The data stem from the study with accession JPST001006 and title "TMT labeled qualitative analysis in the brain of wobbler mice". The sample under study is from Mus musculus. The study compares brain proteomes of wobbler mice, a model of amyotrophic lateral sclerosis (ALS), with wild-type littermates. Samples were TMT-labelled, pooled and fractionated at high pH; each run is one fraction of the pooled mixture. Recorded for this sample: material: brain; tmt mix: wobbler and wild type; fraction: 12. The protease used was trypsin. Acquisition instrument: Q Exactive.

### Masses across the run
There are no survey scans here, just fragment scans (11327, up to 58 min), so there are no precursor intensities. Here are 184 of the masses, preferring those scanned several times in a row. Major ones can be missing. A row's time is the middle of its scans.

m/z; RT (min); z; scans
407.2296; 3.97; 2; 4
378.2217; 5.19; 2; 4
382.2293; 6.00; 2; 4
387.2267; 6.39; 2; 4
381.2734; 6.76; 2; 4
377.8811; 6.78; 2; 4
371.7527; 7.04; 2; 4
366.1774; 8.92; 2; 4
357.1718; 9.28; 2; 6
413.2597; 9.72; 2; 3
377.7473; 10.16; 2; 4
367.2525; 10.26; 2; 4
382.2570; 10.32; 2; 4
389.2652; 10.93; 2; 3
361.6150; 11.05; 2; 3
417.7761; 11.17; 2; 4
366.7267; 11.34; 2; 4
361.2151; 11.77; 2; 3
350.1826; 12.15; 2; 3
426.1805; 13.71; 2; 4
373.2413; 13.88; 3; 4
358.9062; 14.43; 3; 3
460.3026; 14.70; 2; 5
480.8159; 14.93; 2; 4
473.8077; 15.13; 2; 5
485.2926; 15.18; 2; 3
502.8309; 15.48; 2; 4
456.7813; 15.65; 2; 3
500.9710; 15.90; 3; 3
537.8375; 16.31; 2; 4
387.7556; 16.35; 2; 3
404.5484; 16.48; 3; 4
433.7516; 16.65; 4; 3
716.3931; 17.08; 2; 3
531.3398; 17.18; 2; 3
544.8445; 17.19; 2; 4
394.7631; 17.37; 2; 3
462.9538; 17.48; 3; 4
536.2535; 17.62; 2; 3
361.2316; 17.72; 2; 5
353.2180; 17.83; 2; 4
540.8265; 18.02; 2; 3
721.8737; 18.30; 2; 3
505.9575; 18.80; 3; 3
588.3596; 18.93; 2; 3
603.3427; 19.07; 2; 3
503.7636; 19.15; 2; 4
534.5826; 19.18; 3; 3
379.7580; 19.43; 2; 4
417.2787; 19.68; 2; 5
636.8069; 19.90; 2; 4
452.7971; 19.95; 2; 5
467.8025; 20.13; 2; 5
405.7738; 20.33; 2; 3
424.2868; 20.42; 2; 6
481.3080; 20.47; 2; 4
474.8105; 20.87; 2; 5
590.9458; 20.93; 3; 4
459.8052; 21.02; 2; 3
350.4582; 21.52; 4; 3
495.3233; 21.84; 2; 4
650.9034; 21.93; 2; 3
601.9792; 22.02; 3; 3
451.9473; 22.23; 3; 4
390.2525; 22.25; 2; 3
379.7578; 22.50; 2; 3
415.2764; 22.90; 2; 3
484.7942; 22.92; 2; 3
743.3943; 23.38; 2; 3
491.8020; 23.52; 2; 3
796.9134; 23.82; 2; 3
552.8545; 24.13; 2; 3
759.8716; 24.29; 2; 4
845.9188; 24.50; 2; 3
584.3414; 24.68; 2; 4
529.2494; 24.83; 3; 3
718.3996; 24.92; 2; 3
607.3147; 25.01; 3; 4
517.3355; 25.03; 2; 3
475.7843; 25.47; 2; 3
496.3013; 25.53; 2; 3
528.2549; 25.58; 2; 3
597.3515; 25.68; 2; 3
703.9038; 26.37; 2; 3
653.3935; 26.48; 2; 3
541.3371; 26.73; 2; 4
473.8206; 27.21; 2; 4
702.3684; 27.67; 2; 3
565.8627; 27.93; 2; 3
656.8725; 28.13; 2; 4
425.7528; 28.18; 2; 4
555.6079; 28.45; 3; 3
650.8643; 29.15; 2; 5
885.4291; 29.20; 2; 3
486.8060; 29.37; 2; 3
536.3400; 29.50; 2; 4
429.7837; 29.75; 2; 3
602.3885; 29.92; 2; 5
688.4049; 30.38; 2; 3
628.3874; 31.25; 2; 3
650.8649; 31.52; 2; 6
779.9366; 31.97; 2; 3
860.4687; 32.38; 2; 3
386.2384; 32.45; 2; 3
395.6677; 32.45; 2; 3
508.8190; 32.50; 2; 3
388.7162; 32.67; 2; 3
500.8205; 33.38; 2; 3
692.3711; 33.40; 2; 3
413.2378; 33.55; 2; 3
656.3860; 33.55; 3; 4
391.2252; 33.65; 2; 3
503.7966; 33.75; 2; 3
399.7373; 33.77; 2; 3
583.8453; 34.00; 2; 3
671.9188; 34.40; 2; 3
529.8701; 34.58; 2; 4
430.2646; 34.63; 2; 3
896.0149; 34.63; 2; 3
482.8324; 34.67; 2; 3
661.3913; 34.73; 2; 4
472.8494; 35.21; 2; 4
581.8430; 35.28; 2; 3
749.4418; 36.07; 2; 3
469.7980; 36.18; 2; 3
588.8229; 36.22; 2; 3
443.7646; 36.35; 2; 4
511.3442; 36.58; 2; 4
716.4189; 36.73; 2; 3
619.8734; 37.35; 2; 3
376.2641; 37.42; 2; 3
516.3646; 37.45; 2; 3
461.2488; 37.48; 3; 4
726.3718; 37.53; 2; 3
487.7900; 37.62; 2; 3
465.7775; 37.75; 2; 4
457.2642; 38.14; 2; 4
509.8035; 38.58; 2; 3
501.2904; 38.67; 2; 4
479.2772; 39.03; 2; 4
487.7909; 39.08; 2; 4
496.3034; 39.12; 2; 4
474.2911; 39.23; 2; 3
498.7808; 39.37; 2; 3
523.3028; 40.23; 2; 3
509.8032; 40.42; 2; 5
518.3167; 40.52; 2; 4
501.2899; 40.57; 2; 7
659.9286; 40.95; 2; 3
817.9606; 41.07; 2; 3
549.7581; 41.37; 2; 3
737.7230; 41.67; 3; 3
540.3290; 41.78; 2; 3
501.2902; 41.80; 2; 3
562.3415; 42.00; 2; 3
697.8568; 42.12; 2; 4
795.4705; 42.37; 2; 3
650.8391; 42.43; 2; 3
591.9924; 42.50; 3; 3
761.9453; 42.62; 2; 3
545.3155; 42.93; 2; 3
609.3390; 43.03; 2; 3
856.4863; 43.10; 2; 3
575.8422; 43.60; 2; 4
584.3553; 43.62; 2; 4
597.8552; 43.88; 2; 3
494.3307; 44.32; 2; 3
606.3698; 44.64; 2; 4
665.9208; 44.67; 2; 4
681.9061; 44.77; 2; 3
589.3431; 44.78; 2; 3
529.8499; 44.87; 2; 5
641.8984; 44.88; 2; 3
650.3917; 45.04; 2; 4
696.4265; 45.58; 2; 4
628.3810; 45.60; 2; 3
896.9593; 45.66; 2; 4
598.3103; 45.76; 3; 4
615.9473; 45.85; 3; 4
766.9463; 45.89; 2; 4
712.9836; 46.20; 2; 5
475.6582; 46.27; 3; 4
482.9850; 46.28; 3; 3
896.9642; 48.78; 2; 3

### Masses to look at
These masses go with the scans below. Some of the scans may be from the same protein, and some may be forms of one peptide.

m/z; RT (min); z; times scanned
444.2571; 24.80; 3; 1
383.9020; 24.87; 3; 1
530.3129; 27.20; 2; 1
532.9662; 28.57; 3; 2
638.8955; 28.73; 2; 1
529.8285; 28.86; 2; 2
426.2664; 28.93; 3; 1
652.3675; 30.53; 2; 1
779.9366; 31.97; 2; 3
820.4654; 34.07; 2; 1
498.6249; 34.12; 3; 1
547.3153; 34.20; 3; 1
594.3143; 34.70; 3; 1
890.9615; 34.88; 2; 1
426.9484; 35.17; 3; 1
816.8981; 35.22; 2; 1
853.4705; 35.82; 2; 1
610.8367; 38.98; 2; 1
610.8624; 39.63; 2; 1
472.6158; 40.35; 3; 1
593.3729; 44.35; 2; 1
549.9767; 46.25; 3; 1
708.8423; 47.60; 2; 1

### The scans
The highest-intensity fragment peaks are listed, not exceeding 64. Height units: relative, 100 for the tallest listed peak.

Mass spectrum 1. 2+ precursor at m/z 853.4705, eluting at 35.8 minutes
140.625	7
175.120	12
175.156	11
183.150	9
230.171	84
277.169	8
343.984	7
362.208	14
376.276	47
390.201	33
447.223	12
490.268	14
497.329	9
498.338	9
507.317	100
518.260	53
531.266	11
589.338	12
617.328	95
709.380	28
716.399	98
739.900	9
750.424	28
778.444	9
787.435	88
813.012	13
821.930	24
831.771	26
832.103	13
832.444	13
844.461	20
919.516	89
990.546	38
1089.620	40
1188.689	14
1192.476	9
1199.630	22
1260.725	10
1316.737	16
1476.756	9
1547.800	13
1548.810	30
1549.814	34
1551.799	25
Assignment: [+229.1629]-C[+57.0215]GAVVAPISDMK[+229.1629]
Match confidence: secure, 99%
Not ruled out: none
Matched peaks:
y1	376.276
y2	507.317
y4	709.380
y6	919.516
y7	990.546
y8	1089.620
y9	1188.689
y11	1316.737
b1	390.201
b2	447.223
b3	518.260
b4	617.328
b5	716.399
b6	787.435
b10	1199.630
a1	362.208
a3	490.268
a4	589.338
precursor-H2O 2+	844.461
tag ion	230.171

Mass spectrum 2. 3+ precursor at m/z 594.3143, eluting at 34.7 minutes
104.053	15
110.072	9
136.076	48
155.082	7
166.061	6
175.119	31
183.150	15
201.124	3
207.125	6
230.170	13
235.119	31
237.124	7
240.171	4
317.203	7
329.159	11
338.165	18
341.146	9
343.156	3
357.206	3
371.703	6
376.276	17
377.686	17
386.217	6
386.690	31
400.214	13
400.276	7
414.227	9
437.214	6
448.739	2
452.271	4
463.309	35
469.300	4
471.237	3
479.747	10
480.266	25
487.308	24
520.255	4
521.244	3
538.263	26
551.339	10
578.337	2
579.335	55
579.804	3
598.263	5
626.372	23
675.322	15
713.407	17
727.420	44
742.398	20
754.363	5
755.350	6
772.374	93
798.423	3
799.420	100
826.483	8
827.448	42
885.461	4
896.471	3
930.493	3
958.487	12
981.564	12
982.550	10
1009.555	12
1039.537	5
Assignment: [+229.1629]-SYVYGPIPHTFDR
Match confidence: secure, 99%
Not ruled out: none
Matched peaks:
y1	175.119
y3	437.214
y4	538.263
y5	675.322
y5 2+	338.165
y6	772.374
y6 2+	386.690
y7	885.461
y9	1039.537
b1	317.203
b2	480.266
b3	579.335
b4	742.398
b5	799.420
b6	896.471
b7	1009.555
y4-H2O	520.255
y5-H2O 2+	329.159
y6-H2O	754.363
y6-NH3	755.350
y6-H2O 2+	377.686
a2	452.271
a3	551.339
a7	981.564
internal GP	155.082
internal PH-CO	207.125
internal PH	235.119
internal PHTFD	598.263
imm(H)	110.072
imm(Y)	136.076
tag ion	230.170

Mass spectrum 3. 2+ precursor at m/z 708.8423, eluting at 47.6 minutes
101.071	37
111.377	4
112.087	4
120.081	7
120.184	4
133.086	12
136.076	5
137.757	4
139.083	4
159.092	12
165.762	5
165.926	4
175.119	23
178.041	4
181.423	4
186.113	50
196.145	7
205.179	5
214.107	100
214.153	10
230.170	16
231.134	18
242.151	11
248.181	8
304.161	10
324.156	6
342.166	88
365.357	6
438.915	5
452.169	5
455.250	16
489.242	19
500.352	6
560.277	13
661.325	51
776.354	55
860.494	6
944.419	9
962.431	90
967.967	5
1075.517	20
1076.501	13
Assignment: unknown

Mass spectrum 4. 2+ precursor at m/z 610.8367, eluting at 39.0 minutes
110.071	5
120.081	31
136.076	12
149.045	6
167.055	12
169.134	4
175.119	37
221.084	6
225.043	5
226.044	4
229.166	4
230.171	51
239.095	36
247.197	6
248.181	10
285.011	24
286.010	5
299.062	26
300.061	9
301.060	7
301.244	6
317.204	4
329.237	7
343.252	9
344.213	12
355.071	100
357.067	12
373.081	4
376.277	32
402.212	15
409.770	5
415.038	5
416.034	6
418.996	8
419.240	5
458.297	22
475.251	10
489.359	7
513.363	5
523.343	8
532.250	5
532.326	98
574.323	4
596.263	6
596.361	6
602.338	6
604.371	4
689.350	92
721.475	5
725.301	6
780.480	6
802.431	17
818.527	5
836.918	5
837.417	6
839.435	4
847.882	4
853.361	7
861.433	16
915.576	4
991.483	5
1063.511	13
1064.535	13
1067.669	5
Assignment: [+229.1629]-NMVDIPFR
Match confidence: secure, 98%
Not ruled out: none
Matched peaks:
y1	175.119
y3	419.240
y4	532.326
b1	344.213
b2	475.251
b3	574.323
b4	689.350
b5	802.431
y3-NH3	402.212
imm(F)	120.081
tag ion	230.171

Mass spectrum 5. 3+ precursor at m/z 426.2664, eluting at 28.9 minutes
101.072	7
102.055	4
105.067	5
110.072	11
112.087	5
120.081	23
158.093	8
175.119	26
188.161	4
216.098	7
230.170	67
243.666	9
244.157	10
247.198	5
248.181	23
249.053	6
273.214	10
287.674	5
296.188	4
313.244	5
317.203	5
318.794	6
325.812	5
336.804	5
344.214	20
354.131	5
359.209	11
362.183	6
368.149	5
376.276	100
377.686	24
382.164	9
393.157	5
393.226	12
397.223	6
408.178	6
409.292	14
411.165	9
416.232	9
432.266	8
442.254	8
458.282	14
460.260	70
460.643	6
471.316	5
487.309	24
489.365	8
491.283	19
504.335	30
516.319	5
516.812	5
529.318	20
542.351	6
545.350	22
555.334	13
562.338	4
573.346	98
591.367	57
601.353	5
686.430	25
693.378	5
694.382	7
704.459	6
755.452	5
Assignment: [+229.1629]-ETILSQK[+229.1629]
Match confidence: probable, 95%
Not ruled out: none
Matched peaks:
y1	376.276
y2	504.335
y3	591.367
y3 2+	296.188
b1	359.209
b2	460.260
b3	573.346
b4	686.430
y2-NH3	487.309
y2-NH3 2+	244.157
y3-NH3 2+	287.674
y4-NH3 2+	344.214
b2-H2O	442.254
b3-H2O	555.334
b5-H2O	755.452
a2	432.266
a3	545.350
internal SQ	216.098
imm(Q)	101.072
imm(E)	102.055
tag ion	230.170

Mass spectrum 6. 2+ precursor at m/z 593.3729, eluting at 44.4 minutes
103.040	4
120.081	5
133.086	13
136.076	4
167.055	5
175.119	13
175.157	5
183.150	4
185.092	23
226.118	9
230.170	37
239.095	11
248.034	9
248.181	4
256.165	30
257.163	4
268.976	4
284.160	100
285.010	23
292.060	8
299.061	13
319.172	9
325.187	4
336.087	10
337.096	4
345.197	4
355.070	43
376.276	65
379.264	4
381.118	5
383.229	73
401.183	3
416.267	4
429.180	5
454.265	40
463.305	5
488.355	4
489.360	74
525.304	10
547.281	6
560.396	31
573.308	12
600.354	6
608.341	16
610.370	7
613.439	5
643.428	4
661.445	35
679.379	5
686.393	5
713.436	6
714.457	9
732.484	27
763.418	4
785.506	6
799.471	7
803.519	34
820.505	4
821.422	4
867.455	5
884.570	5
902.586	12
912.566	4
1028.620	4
Assignment: [+42.0106]-AAVVAATALK[+229.1629]
Match confidence: secure, 99%
Not ruled out: none
Matched peaks:
y1	376.276
y2	489.360
y3	560.396
y4	661.445
y5	732.484
y6	803.519
y7	902.586
b2	185.092
b3	284.160
b4	383.229
b5	454.265
b6	525.304
y4-H2O	643.428
y6-H2O	785.506
y7-H2O	884.570
b7-H2O	608.341
b8-H2O	679.379
a3	256.165
tag ion	230.170

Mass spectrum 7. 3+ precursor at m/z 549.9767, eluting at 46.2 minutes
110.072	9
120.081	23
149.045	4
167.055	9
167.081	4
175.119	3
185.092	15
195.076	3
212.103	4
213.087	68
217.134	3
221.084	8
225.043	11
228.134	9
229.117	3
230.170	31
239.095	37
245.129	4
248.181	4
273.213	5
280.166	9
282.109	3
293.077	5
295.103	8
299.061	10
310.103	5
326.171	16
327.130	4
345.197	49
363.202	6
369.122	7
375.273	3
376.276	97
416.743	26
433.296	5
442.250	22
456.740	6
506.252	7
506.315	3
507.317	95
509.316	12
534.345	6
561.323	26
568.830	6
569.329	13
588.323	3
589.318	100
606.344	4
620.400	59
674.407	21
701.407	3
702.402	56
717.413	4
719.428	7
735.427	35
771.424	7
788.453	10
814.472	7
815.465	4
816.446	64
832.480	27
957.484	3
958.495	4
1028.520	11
Assignment: [+229.1629]-DPFLNPDLMK[+229.1629]
Match confidence: secure, 99%
Not ruled out: none
Matched peaks:
y1	376.276
y2	507.317
y3	620.400
y4	735.427
y5	832.480
y5 2+	416.743
b1	345.197
b2	442.250
b3	589.318
b4	702.402
b5	816.446
b7	1028.520
y4-H2O	717.413
y5-H2O	814.472
a3	561.323
a4	674.407
a5	788.453
internal PD-CO	185.092
internal NP	212.103
internal PD	213.087
internal PF-CO	217.134
internal LN	228.134
internal DL	229.117
internal PF	245.129
internal PDL	326.171
internal NPD	327.130
imm(F)	120.081
tag ion	230.170

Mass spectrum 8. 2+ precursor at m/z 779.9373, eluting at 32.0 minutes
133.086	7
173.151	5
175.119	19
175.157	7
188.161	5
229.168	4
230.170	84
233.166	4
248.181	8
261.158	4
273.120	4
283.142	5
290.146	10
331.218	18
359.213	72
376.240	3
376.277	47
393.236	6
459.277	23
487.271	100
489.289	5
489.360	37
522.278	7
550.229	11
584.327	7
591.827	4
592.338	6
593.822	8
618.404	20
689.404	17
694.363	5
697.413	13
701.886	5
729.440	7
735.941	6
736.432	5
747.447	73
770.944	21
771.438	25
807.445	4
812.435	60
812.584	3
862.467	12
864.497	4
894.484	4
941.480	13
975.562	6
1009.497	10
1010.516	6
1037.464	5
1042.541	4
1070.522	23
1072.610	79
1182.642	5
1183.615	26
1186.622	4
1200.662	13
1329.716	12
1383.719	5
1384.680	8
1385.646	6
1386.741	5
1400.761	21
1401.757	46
Assignment: [+229.1629]-EQPLDEELK[+229.1629]
Match confidence: secure, 99%
Not ruled out: none
Matched peaks:
y1	376.277
y2	489.360
y3	618.404
y4	747.447
y5	862.467
y6	975.562
y7	1072.610
y8	1200.662
b1	359.213
b2	487.271
b3	584.327
b4	697.413
b5	812.435
b6	941.480
b7	1070.522
b8	1183.615
y4-H2O	729.440
y8-H2O	1182.642
y8-H2O 2+	591.827
a1	331.218
a2	459.277
precursor-H2O 2+	770.944
precursor-NH3 2+	771.438
tag ion	230.170

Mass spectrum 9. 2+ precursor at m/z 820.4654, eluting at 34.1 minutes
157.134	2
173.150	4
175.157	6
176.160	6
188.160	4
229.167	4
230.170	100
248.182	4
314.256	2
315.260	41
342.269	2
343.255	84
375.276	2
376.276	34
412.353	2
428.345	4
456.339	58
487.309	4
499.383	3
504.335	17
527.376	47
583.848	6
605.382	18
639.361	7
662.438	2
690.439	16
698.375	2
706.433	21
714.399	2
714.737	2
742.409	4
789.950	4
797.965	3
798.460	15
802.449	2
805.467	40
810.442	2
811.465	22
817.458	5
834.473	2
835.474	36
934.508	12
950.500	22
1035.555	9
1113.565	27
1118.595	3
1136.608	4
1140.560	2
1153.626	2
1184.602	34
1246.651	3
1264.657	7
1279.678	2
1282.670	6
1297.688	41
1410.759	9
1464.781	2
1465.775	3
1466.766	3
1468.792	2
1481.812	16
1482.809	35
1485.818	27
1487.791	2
Assignment: [+229.1629]-ILAYDETTQK[+229.1629]
Match confidence: secure, 99%
Not ruled out: none
Matched peaks:
y1	376.276
y2	504.335
y3	605.382
y4	706.433
y5	835.474
y6	950.500
y7	1113.565
y8	1184.602
y9	1297.688
b1	343.255
b2	456.339
b3	527.376
b4	690.439
b5	805.467
b6	934.508
b7	1035.555
b8	1136.608
b9	1264.657
y2-NH3	487.309
y5-H2O	817.458
y9-H2O	1279.678
b8-H2O	1118.595
b9-H2O	1246.651
a1	315.260
a2	428.345
a3	499.383
precursor-H2O 2+	811.465
tag ion	230.170

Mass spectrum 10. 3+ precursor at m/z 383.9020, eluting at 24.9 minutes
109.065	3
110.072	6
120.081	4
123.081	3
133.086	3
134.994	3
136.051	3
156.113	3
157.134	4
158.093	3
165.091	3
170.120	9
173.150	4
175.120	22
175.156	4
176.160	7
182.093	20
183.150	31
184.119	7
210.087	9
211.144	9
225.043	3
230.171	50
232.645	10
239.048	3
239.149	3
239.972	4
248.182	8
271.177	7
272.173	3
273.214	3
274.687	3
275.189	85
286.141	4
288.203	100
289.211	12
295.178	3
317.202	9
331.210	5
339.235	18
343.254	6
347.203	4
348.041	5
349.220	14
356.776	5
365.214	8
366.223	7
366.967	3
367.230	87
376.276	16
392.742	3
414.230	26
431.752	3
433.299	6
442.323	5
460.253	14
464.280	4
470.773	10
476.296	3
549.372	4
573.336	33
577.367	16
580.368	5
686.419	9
Assignment: [+229.1629]-HPLIGDIR
Match confidence: uncertain, 50%
Not ruled out: [+229.1629]-HPLLGDLR - uncertain, 50%
These differ only by I and L, which have the same mass.
Matched peaks (best match):
y1	175.120
y2	288.203
y4	460.253
y5	573.336
y6	686.419
b1	367.230
b1 2+	184.119
b2	464.280
b2 2+	232.645
b3	577.367
b6 2+	431.752
y1-NH3	158.093
y2-NH3	271.177
a1	339.235
a3	549.372
internal PL-CO	183.150
internal PL	211.144
internal IGD	286.141
imm(H)	110.072
tag ion	230.171

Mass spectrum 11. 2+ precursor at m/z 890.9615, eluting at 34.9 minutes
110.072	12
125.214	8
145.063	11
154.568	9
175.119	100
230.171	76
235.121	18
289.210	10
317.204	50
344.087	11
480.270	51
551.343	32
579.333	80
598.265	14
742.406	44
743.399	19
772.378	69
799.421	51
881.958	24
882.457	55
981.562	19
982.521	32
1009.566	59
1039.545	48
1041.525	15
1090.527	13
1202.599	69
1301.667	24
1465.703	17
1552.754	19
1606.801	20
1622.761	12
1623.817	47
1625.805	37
Same neutral mass as scan 2, in a different charge state and at about the same time. The peaks in common include that scan's b2, b3, b4, b5, b7, y1, y6 and y9.
Assignment: [+229.1629]-SYVYGPIPHTFDR
Match confidence: secure, 99%
Not ruled out: none
Matched peaks:
y1	175.119
y6	772.378
y8	982.521
y9	1039.545
y10	1202.599
y11	1301.667
b1	317.204
b2	480.270
b3	579.333
b4	742.406
b5	799.421
b7	1009.566
b12	1606.801
a1	289.210
a3	551.343
a7	981.562
precursor-H2O 2+	881.958
precursor-NH3 2+	882.457
internal PH	235.121
internal PHTFD	598.265
imm(H)	110.072
tag ion	230.171

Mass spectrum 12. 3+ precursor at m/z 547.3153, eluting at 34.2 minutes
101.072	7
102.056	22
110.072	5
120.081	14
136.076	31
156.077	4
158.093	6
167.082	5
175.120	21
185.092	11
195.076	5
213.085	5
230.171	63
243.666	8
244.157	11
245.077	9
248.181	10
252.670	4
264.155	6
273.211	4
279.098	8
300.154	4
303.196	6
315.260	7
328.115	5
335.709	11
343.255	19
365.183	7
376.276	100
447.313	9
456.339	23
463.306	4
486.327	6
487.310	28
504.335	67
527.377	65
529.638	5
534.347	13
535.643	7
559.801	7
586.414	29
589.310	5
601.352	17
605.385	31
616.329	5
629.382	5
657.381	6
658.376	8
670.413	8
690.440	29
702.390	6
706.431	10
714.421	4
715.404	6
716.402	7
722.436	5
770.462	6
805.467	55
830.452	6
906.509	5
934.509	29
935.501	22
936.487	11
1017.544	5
Same neutral mass as scan 9, in a different charge state and at about the same time. Shared peaks include that scan's b3, b4, b5, b6, y1, y2, y3 and y4.
Assignment: [+229.1629]-ILAYDETTQK[+229.1629]
Match confidence: secure, 99%
Not ruled out: none
Matched peaks:
y1	376.276
y2	504.335
y2 2+	252.670
y3	605.385
y3 2+	303.196
y4	706.431
b1	343.255
b2	456.339
b3	527.377
b4	690.440
b5	805.467
b6	934.509
y2-H2O	486.327
y2-NH3	487.310
y2-NH3 2+	244.157
b7-H2O	1017.544
a1	315.260
internal DE	245.077
internal YD	279.098
imm(Q)	101.072
imm(E)	102.056
imm(Y)	136.076
tag ion	230.171

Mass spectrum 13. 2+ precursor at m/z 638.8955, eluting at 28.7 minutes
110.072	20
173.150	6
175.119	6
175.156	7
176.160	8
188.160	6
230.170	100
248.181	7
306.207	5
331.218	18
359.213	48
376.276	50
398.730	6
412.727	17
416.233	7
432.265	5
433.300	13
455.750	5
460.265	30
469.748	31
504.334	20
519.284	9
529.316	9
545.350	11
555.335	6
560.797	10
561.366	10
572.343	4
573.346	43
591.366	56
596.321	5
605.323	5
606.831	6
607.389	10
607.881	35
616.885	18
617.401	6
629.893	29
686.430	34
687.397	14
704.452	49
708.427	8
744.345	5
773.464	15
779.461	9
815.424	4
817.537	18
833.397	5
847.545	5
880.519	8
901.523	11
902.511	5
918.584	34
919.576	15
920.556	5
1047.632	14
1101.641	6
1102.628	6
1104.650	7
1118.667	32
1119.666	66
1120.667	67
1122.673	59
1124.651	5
Same neutral mass as scan 5, in a different charge state and at about the same time. Shared peaks include that scan's b1, b2, b3, b4, y1, y2 and y3.
Assignment: [+229.1629]-ETILSQK[+229.1629]
Match confidence: secure, 99%
Not ruled out: none
Matched peaks:
y1	376.276
y2	504.334
y3	591.366
y4	704.452
y5	817.537
y6	918.584
b1	359.213
b2	460.265
b3	573.346
b4	686.430
b5	773.464
b6	901.523
b3-H2O	555.335
a1	331.218
a2	432.265
a3	545.350
precursor-H2O 2+	629.893
tag ion	230.170

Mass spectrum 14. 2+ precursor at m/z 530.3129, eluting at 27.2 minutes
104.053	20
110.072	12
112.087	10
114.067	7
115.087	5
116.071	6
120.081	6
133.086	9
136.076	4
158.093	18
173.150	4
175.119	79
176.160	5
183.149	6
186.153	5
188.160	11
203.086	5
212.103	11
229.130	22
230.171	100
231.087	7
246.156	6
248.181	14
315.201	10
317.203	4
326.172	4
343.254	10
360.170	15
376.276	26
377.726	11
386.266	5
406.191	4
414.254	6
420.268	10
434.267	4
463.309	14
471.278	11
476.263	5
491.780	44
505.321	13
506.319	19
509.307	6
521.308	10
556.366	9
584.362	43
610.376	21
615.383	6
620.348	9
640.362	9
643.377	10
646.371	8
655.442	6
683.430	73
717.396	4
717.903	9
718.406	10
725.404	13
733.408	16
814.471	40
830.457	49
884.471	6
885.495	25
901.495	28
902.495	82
Assignment: [+229.1629]-PSGLVMAR
Match confidence: secure, 99%
Not ruled out: none
Matched peaks:
y1	175.119
y2	246.156
y4	476.263
y6	646.371
y7	733.408
b2	414.254
b3	471.278
b4	584.362
b5	683.430
b6	814.471
y1-NH3	158.093
y2-NH3	229.130
y3-NH3	360.170
a4	556.366
precursor-H2O 2+	521.308
imm(M)	104.053
imm(R-NH3)	112.087
tag ion	230.171

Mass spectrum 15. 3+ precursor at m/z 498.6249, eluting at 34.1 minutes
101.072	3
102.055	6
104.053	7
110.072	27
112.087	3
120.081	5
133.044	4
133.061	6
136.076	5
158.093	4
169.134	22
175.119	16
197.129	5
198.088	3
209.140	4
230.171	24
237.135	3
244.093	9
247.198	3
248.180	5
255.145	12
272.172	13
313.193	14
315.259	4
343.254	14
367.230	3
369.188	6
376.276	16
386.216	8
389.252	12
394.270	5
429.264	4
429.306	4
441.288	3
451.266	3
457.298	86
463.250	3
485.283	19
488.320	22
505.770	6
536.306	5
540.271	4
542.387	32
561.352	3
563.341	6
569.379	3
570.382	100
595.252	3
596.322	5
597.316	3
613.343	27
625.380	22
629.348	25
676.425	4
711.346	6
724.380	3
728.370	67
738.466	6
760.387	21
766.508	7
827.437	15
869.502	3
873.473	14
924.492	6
Assignment: [+229.1629]-LNIPVN[+0.9840]QVNPR
Match confidence: secure, 99%
Not ruled out: none
Matched peaks:
y1	175.119
y2	272.172
y3	386.216
y4	485.283
y5	613.343
y6	728.370
y7	827.437
y8	924.492
b1	343.254
b2	457.298
b3	570.382
b5	766.508
y1-NH3	158.093
y2-NH3	255.145
y3-NH3	369.188
y5-NH3	596.322
y6-NH3	711.346
a1	315.259
a2	429.306
a3	542.387
internal PV-CO	169.134
internal PV	197.129
internal N[+0.9840]Q	244.093
imm(Q)	101.072
imm(R-NH3)	112.087
tag ion	230.171

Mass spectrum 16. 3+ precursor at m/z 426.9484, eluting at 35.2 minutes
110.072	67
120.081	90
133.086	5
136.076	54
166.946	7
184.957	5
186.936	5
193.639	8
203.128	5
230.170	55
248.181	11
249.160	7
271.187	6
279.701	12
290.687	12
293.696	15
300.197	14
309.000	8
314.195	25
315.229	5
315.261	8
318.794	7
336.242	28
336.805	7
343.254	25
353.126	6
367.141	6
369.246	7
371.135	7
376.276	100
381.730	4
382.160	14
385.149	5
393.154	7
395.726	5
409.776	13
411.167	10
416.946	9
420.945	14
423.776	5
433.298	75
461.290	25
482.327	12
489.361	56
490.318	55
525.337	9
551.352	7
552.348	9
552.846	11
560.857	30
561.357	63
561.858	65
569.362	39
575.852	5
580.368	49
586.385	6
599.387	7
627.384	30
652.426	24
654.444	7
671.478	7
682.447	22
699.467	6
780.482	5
Assignment: [+229.1629]-RLSIFGK[+229.1629]
Match confidence: secure, 98%
Not ruled out: none
Matched peaks:
y1	376.276
y2	433.298
y3	580.368
y3 2+	290.687
y5	780.482
b1 2+	193.639
b3	586.385
b3 2+	293.696
b4	699.467
b5 2+	423.776
b2-NH3	482.327
b3-NH3	569.362
b4-NH3	682.447
a4	671.478
precursor-H2O 3+	420.945
imm(F)	120.081
tag ion	230.170

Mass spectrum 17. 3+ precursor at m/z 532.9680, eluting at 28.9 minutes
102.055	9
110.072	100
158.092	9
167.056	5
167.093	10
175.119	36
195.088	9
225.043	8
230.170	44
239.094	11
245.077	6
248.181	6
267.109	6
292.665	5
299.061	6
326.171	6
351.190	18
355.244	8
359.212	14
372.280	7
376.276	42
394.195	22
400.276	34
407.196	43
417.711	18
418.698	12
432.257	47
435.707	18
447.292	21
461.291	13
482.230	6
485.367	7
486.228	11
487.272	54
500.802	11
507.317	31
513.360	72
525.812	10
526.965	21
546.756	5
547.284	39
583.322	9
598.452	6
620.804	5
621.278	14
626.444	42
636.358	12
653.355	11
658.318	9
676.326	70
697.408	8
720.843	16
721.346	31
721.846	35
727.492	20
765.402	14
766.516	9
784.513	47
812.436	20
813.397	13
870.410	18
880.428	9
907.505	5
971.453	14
Assignment: [+229.1629]-GLLLTGHEDGTVR
Match confidence: secure, 99%
Not ruled out: none
Matched peaks:
y1	175.119
y4	432.257
y5	547.284
y6	676.326
y7 2+	407.196
y8	870.410
y8 2+	435.707
y9	971.453
y9 2+	486.228
b2	400.276
b3	513.360
b4	626.444
b5	727.492
b6	784.513
b7 2+	461.291
b8 2+	525.812
b9 2+	583.322
y1-NH3	158.092
y6-H2O	658.318
b11-H2O 2+	653.355
a2	372.280
a3	485.367
a4	598.452
precursor-H2O 3+	526.965
internal GH-CO	167.093
internal GH	195.088
internal ED	245.077
internal HE	267.109
imm(E)	102.055
imm(H)	110.072
tag ion	230.170

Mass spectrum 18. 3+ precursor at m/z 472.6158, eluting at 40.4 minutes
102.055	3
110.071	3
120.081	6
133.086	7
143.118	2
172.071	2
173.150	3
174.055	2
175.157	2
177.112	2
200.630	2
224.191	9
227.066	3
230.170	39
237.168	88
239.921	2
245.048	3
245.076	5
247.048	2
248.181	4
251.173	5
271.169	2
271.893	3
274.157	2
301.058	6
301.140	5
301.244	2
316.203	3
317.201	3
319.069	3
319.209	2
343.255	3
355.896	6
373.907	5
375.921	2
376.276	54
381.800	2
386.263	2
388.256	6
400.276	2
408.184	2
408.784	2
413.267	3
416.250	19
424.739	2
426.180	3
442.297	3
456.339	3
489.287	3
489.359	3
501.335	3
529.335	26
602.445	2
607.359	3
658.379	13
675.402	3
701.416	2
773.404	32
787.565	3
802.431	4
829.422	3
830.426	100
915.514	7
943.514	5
Assignment: [+229.1629]-WIEDGIPK[+229.1629]
Match confidence: secure, 99%
Not ruled out: none
Matched peaks:
y1	376.276
y2 2+	237.168
b1	416.250
b2	529.335
b3	658.379
b4	773.404
b5	830.426
b6	943.514
a1	388.256
a2	501.335
a5	802.431
a6	915.514
internal ED-H2O	227.066
internal ED	245.076
imm(E)	102.055
tag ion	230.170

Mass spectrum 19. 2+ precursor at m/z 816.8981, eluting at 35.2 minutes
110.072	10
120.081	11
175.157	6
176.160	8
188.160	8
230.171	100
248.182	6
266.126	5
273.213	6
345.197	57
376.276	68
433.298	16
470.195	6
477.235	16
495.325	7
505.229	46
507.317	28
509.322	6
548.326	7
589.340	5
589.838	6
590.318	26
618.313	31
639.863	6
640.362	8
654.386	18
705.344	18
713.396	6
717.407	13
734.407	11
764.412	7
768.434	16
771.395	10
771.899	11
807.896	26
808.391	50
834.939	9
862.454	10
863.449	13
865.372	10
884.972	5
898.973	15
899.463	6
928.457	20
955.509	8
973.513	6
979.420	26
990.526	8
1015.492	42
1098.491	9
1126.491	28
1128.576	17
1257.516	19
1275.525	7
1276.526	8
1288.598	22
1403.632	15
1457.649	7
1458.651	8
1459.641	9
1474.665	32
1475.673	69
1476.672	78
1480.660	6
Assignment: [+229.1629]-DC[+57.0215]ISC[+57.0215]NFMK[+229.1629]
Match confidence: secure, 99%
Not ruled out: none
Matched peaks:
y1	376.276
y2	507.317
y3	654.386
y4	768.434
y5	928.457
y6	1015.492
y7	1128.576
y8	1288.598
b1	345.197
b2	505.229
b3	618.313
b4	705.344
b5	865.372
b6	979.420
b7	1126.491
a2	477.235
a3	590.318
a7	1098.491
precursor-H2O 2+	807.896
precursor-NH3 2+	808.391
imm(F)	120.081
tag ion	230.171

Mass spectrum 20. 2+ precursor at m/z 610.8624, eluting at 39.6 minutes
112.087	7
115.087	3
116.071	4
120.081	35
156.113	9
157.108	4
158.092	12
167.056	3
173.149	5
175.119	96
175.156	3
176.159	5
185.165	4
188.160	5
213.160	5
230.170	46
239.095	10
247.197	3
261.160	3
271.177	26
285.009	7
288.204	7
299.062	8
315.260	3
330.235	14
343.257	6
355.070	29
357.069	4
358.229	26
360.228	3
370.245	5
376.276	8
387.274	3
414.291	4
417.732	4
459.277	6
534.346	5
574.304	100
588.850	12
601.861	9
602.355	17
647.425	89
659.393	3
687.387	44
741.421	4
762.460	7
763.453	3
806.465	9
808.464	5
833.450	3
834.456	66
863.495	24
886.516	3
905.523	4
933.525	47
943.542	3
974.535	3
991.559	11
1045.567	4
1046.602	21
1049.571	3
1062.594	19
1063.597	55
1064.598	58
Assignment: [+229.1629]-QTDLFVLR
Match confidence: secure, 99%
Not ruled out: none
Matched peaks:
y1	175.119
y2	288.204
y3	387.274
y5	647.425
y7	863.495
b1	358.229
b2	459.277
b3	574.304
b4	687.387
b5	834.456
b6	933.525
b7	1046.602
y1-H2O	157.108
y1-NH3	158.092
y2-NH3	271.177
y3-NH3	370.245
a1	330.235
a4	659.393
a5	806.465
precursor-H2O 2+	601.861
precursor-NH3 2+	602.355
internal VL-CO	185.165
internal VL	213.160
internal LF	261.160
internal LFV	360.228
imm(R-NH3)	112.087
imm(F)	120.081
tag ion	230.170

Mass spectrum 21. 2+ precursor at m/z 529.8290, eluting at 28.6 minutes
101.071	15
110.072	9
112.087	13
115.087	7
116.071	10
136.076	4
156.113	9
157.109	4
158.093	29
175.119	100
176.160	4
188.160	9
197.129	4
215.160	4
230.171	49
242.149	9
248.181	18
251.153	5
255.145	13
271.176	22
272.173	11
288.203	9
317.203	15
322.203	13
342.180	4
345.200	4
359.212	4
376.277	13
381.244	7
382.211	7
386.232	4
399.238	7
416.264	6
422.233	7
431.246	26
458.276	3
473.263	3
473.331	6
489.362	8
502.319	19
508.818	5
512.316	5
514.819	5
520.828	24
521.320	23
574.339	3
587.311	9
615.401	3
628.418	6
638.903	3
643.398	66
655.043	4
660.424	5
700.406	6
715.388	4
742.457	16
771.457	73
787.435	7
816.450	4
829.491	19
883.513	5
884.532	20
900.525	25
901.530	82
Assignment: [+229.1629]-SNVLQLR
Match confidence: probable, 90%
Not ruled out: none
Matched peaks:
y1	175.119
y2	288.203
y3	416.264
y5	628.418
y6	742.457
b1	317.203
b2	431.246
b4	643.398
b5	771.457
y1-H2O	157.109
y1-NH3	158.093
y2-NH3	271.176
y3-NH3	399.238
y4-NH3	512.316
a3	502.319
a4	615.401
precursor-H2O 2+	520.828
precursor-NH3 2+	521.320
internal LQ	242.149
imm(Q)	101.071
imm(R-NH3)	112.087
tag ion	230.171

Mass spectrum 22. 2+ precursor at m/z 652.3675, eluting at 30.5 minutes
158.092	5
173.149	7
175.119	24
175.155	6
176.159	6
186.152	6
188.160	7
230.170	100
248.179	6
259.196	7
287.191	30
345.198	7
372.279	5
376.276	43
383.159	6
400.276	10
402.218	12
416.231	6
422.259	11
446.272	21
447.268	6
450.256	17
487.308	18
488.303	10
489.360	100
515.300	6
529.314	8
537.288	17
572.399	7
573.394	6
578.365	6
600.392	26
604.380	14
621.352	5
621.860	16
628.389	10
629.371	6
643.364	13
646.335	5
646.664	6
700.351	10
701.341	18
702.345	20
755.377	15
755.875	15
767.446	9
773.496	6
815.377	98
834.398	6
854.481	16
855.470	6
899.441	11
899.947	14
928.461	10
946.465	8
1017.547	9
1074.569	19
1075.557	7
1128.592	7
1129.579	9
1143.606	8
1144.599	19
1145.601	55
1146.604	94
Assignment: [+229.1629]-GYSYDLK[+229.1629]
Match confidence: secure, 99%
Not ruled out: none
Matched peaks:
y1	376.276
y2	489.360
y3	604.380
y4	767.446
y5	854.481
y6	1017.547
b1	287.191
b2	450.256
b3	537.288
b4	700.351
b5	815.377
b6	928.461
a1	259.196
a2	422.259
precursor-H2O 2+	643.364
tag ion	230.170

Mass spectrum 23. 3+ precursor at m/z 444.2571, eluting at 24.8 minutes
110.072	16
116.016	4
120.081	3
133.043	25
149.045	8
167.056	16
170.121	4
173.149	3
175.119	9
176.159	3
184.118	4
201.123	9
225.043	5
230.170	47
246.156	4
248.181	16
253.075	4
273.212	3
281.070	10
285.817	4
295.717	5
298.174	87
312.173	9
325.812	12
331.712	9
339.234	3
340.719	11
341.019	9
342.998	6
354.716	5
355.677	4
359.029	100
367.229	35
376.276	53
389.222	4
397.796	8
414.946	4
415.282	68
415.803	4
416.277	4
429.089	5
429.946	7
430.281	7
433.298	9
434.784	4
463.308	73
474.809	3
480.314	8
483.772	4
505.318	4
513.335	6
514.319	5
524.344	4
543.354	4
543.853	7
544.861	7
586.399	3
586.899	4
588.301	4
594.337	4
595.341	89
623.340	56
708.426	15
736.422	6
Assignment: [+229.1629]-HLDIC[+57.0215]SK[+229.1629]
Match confidence: secure, 99%
Not ruled out: none
Matched peaks:
y1	376.276
y2	463.308
y3	623.340
y3 2+	312.173
y4	736.422
b1	367.229
b1 2+	184.118
b2	480.314
b3	595.341
b3 2+	298.174
b4	708.426
b4 2+	354.716
a1	339.234
imm(H)	110.072
imm(C(cam))	133.043
tag ion	230.170

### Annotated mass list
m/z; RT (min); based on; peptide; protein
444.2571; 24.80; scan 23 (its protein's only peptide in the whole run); [+229.1629]-HLDIC[+57.0215]SK[+229.1629]; Slc12a6 (rests on one peptide)
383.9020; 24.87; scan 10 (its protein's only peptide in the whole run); [+229.1629]-HPLIGDIR (I or L uncertain); Etnppl (or a close relative) (rests on one peptide)
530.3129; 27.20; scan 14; [+229.1629]-PSGLVMAR; Map2k1
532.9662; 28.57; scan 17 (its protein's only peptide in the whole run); [+229.1629]-GLLLTGHEDGTVR; Llgl1 (rests on one peptide)
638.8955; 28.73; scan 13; [+229.1629]-ETILSQK[+229.1629]; Nptx1
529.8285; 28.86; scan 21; [+229.1629]-SNVLQLR; Nptx1
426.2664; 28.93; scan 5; [+229.1629]-ETILSQK[+229.1629]; Nptx1
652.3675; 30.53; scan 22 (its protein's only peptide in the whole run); [+229.1629]-GYSYDLK[+229.1629]; Psmb5 (rests on one peptide)
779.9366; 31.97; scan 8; [+229.1629]-EQPLDEELK[+229.1629]; Atp1a1
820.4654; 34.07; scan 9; [+229.1629]-ILAYDETTQK[+229.1629]; Dpp10
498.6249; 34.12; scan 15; [+229.1629]-LNIPVN[+0.9840]QVNPR; Atp1a1
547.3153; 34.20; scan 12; [+229.1629]-ILAYDETTQK[+229.1629]; Dpp10
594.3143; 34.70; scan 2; [+229.1629]-SYVYGPIPHTFDR; Cox4i1
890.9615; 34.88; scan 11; [+229.1629]-SYVYGPIPHTFDR; Cox4i1
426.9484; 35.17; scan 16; [+229.1629]-RLSIFGK[+229.1629]; Dpp10
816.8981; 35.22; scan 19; [+229.1629]-DC[+57.0215]ISC[+57.0215]NFMK[+229.1629]; Dpp10
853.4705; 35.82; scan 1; [+229.1629]-C[+57.0215]GAVVAPISDMK[+229.1629]; Dpp10
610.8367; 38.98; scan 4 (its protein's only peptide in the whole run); [+229.1629]-NMVDIPFR; Exd2 (rests on one peptide)
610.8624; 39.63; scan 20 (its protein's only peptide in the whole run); [+229.1629]-QTDLFVLR; Itfg1 (rests on one peptide)
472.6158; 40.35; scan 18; [+229.1629]-WIEDGIPK[+229.1629]; Gng13
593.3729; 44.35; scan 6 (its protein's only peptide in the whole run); [+42.0106]-AAVVAATALK[+229.1629]; Pnkd (rests on one peptide)
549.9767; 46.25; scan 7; [+229.1629]-DPFLNPDLMK[+229.1629]; Gng13
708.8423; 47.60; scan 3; not assigned; -

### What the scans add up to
- Scans 1, 9, 12, 16 and 19: 4 peptides of Inactive dipeptidyl peptidase 10 (Dpp10, Q6NXK7). These scans cover residues 429-438, 465-473, 645-651 and 671-682 of its 797 residues.
- Scans 5, 13 and 21: 2 peptides of Neuronal pentraxin-1 (Nptx1, Q62443). These scans cover residues 56-62 and 70-76 of its 432 residues.
- Scans 7 and 18: 2 peptides of Guanine nucleotide-binding protein G(I)/G(S)/G(O) subunit gamma-13 (Gng13, Q9JMF3). These scans cover residues 37-54 of its 67 residues.
- Scans 8 and 15: 2 peptides of Sodium/potassium-transporting ATPase subunit alpha-1 (Atp1a1, Q8VDN2). These scans cover residues 527-535 and 648-658 of its 1023 residues.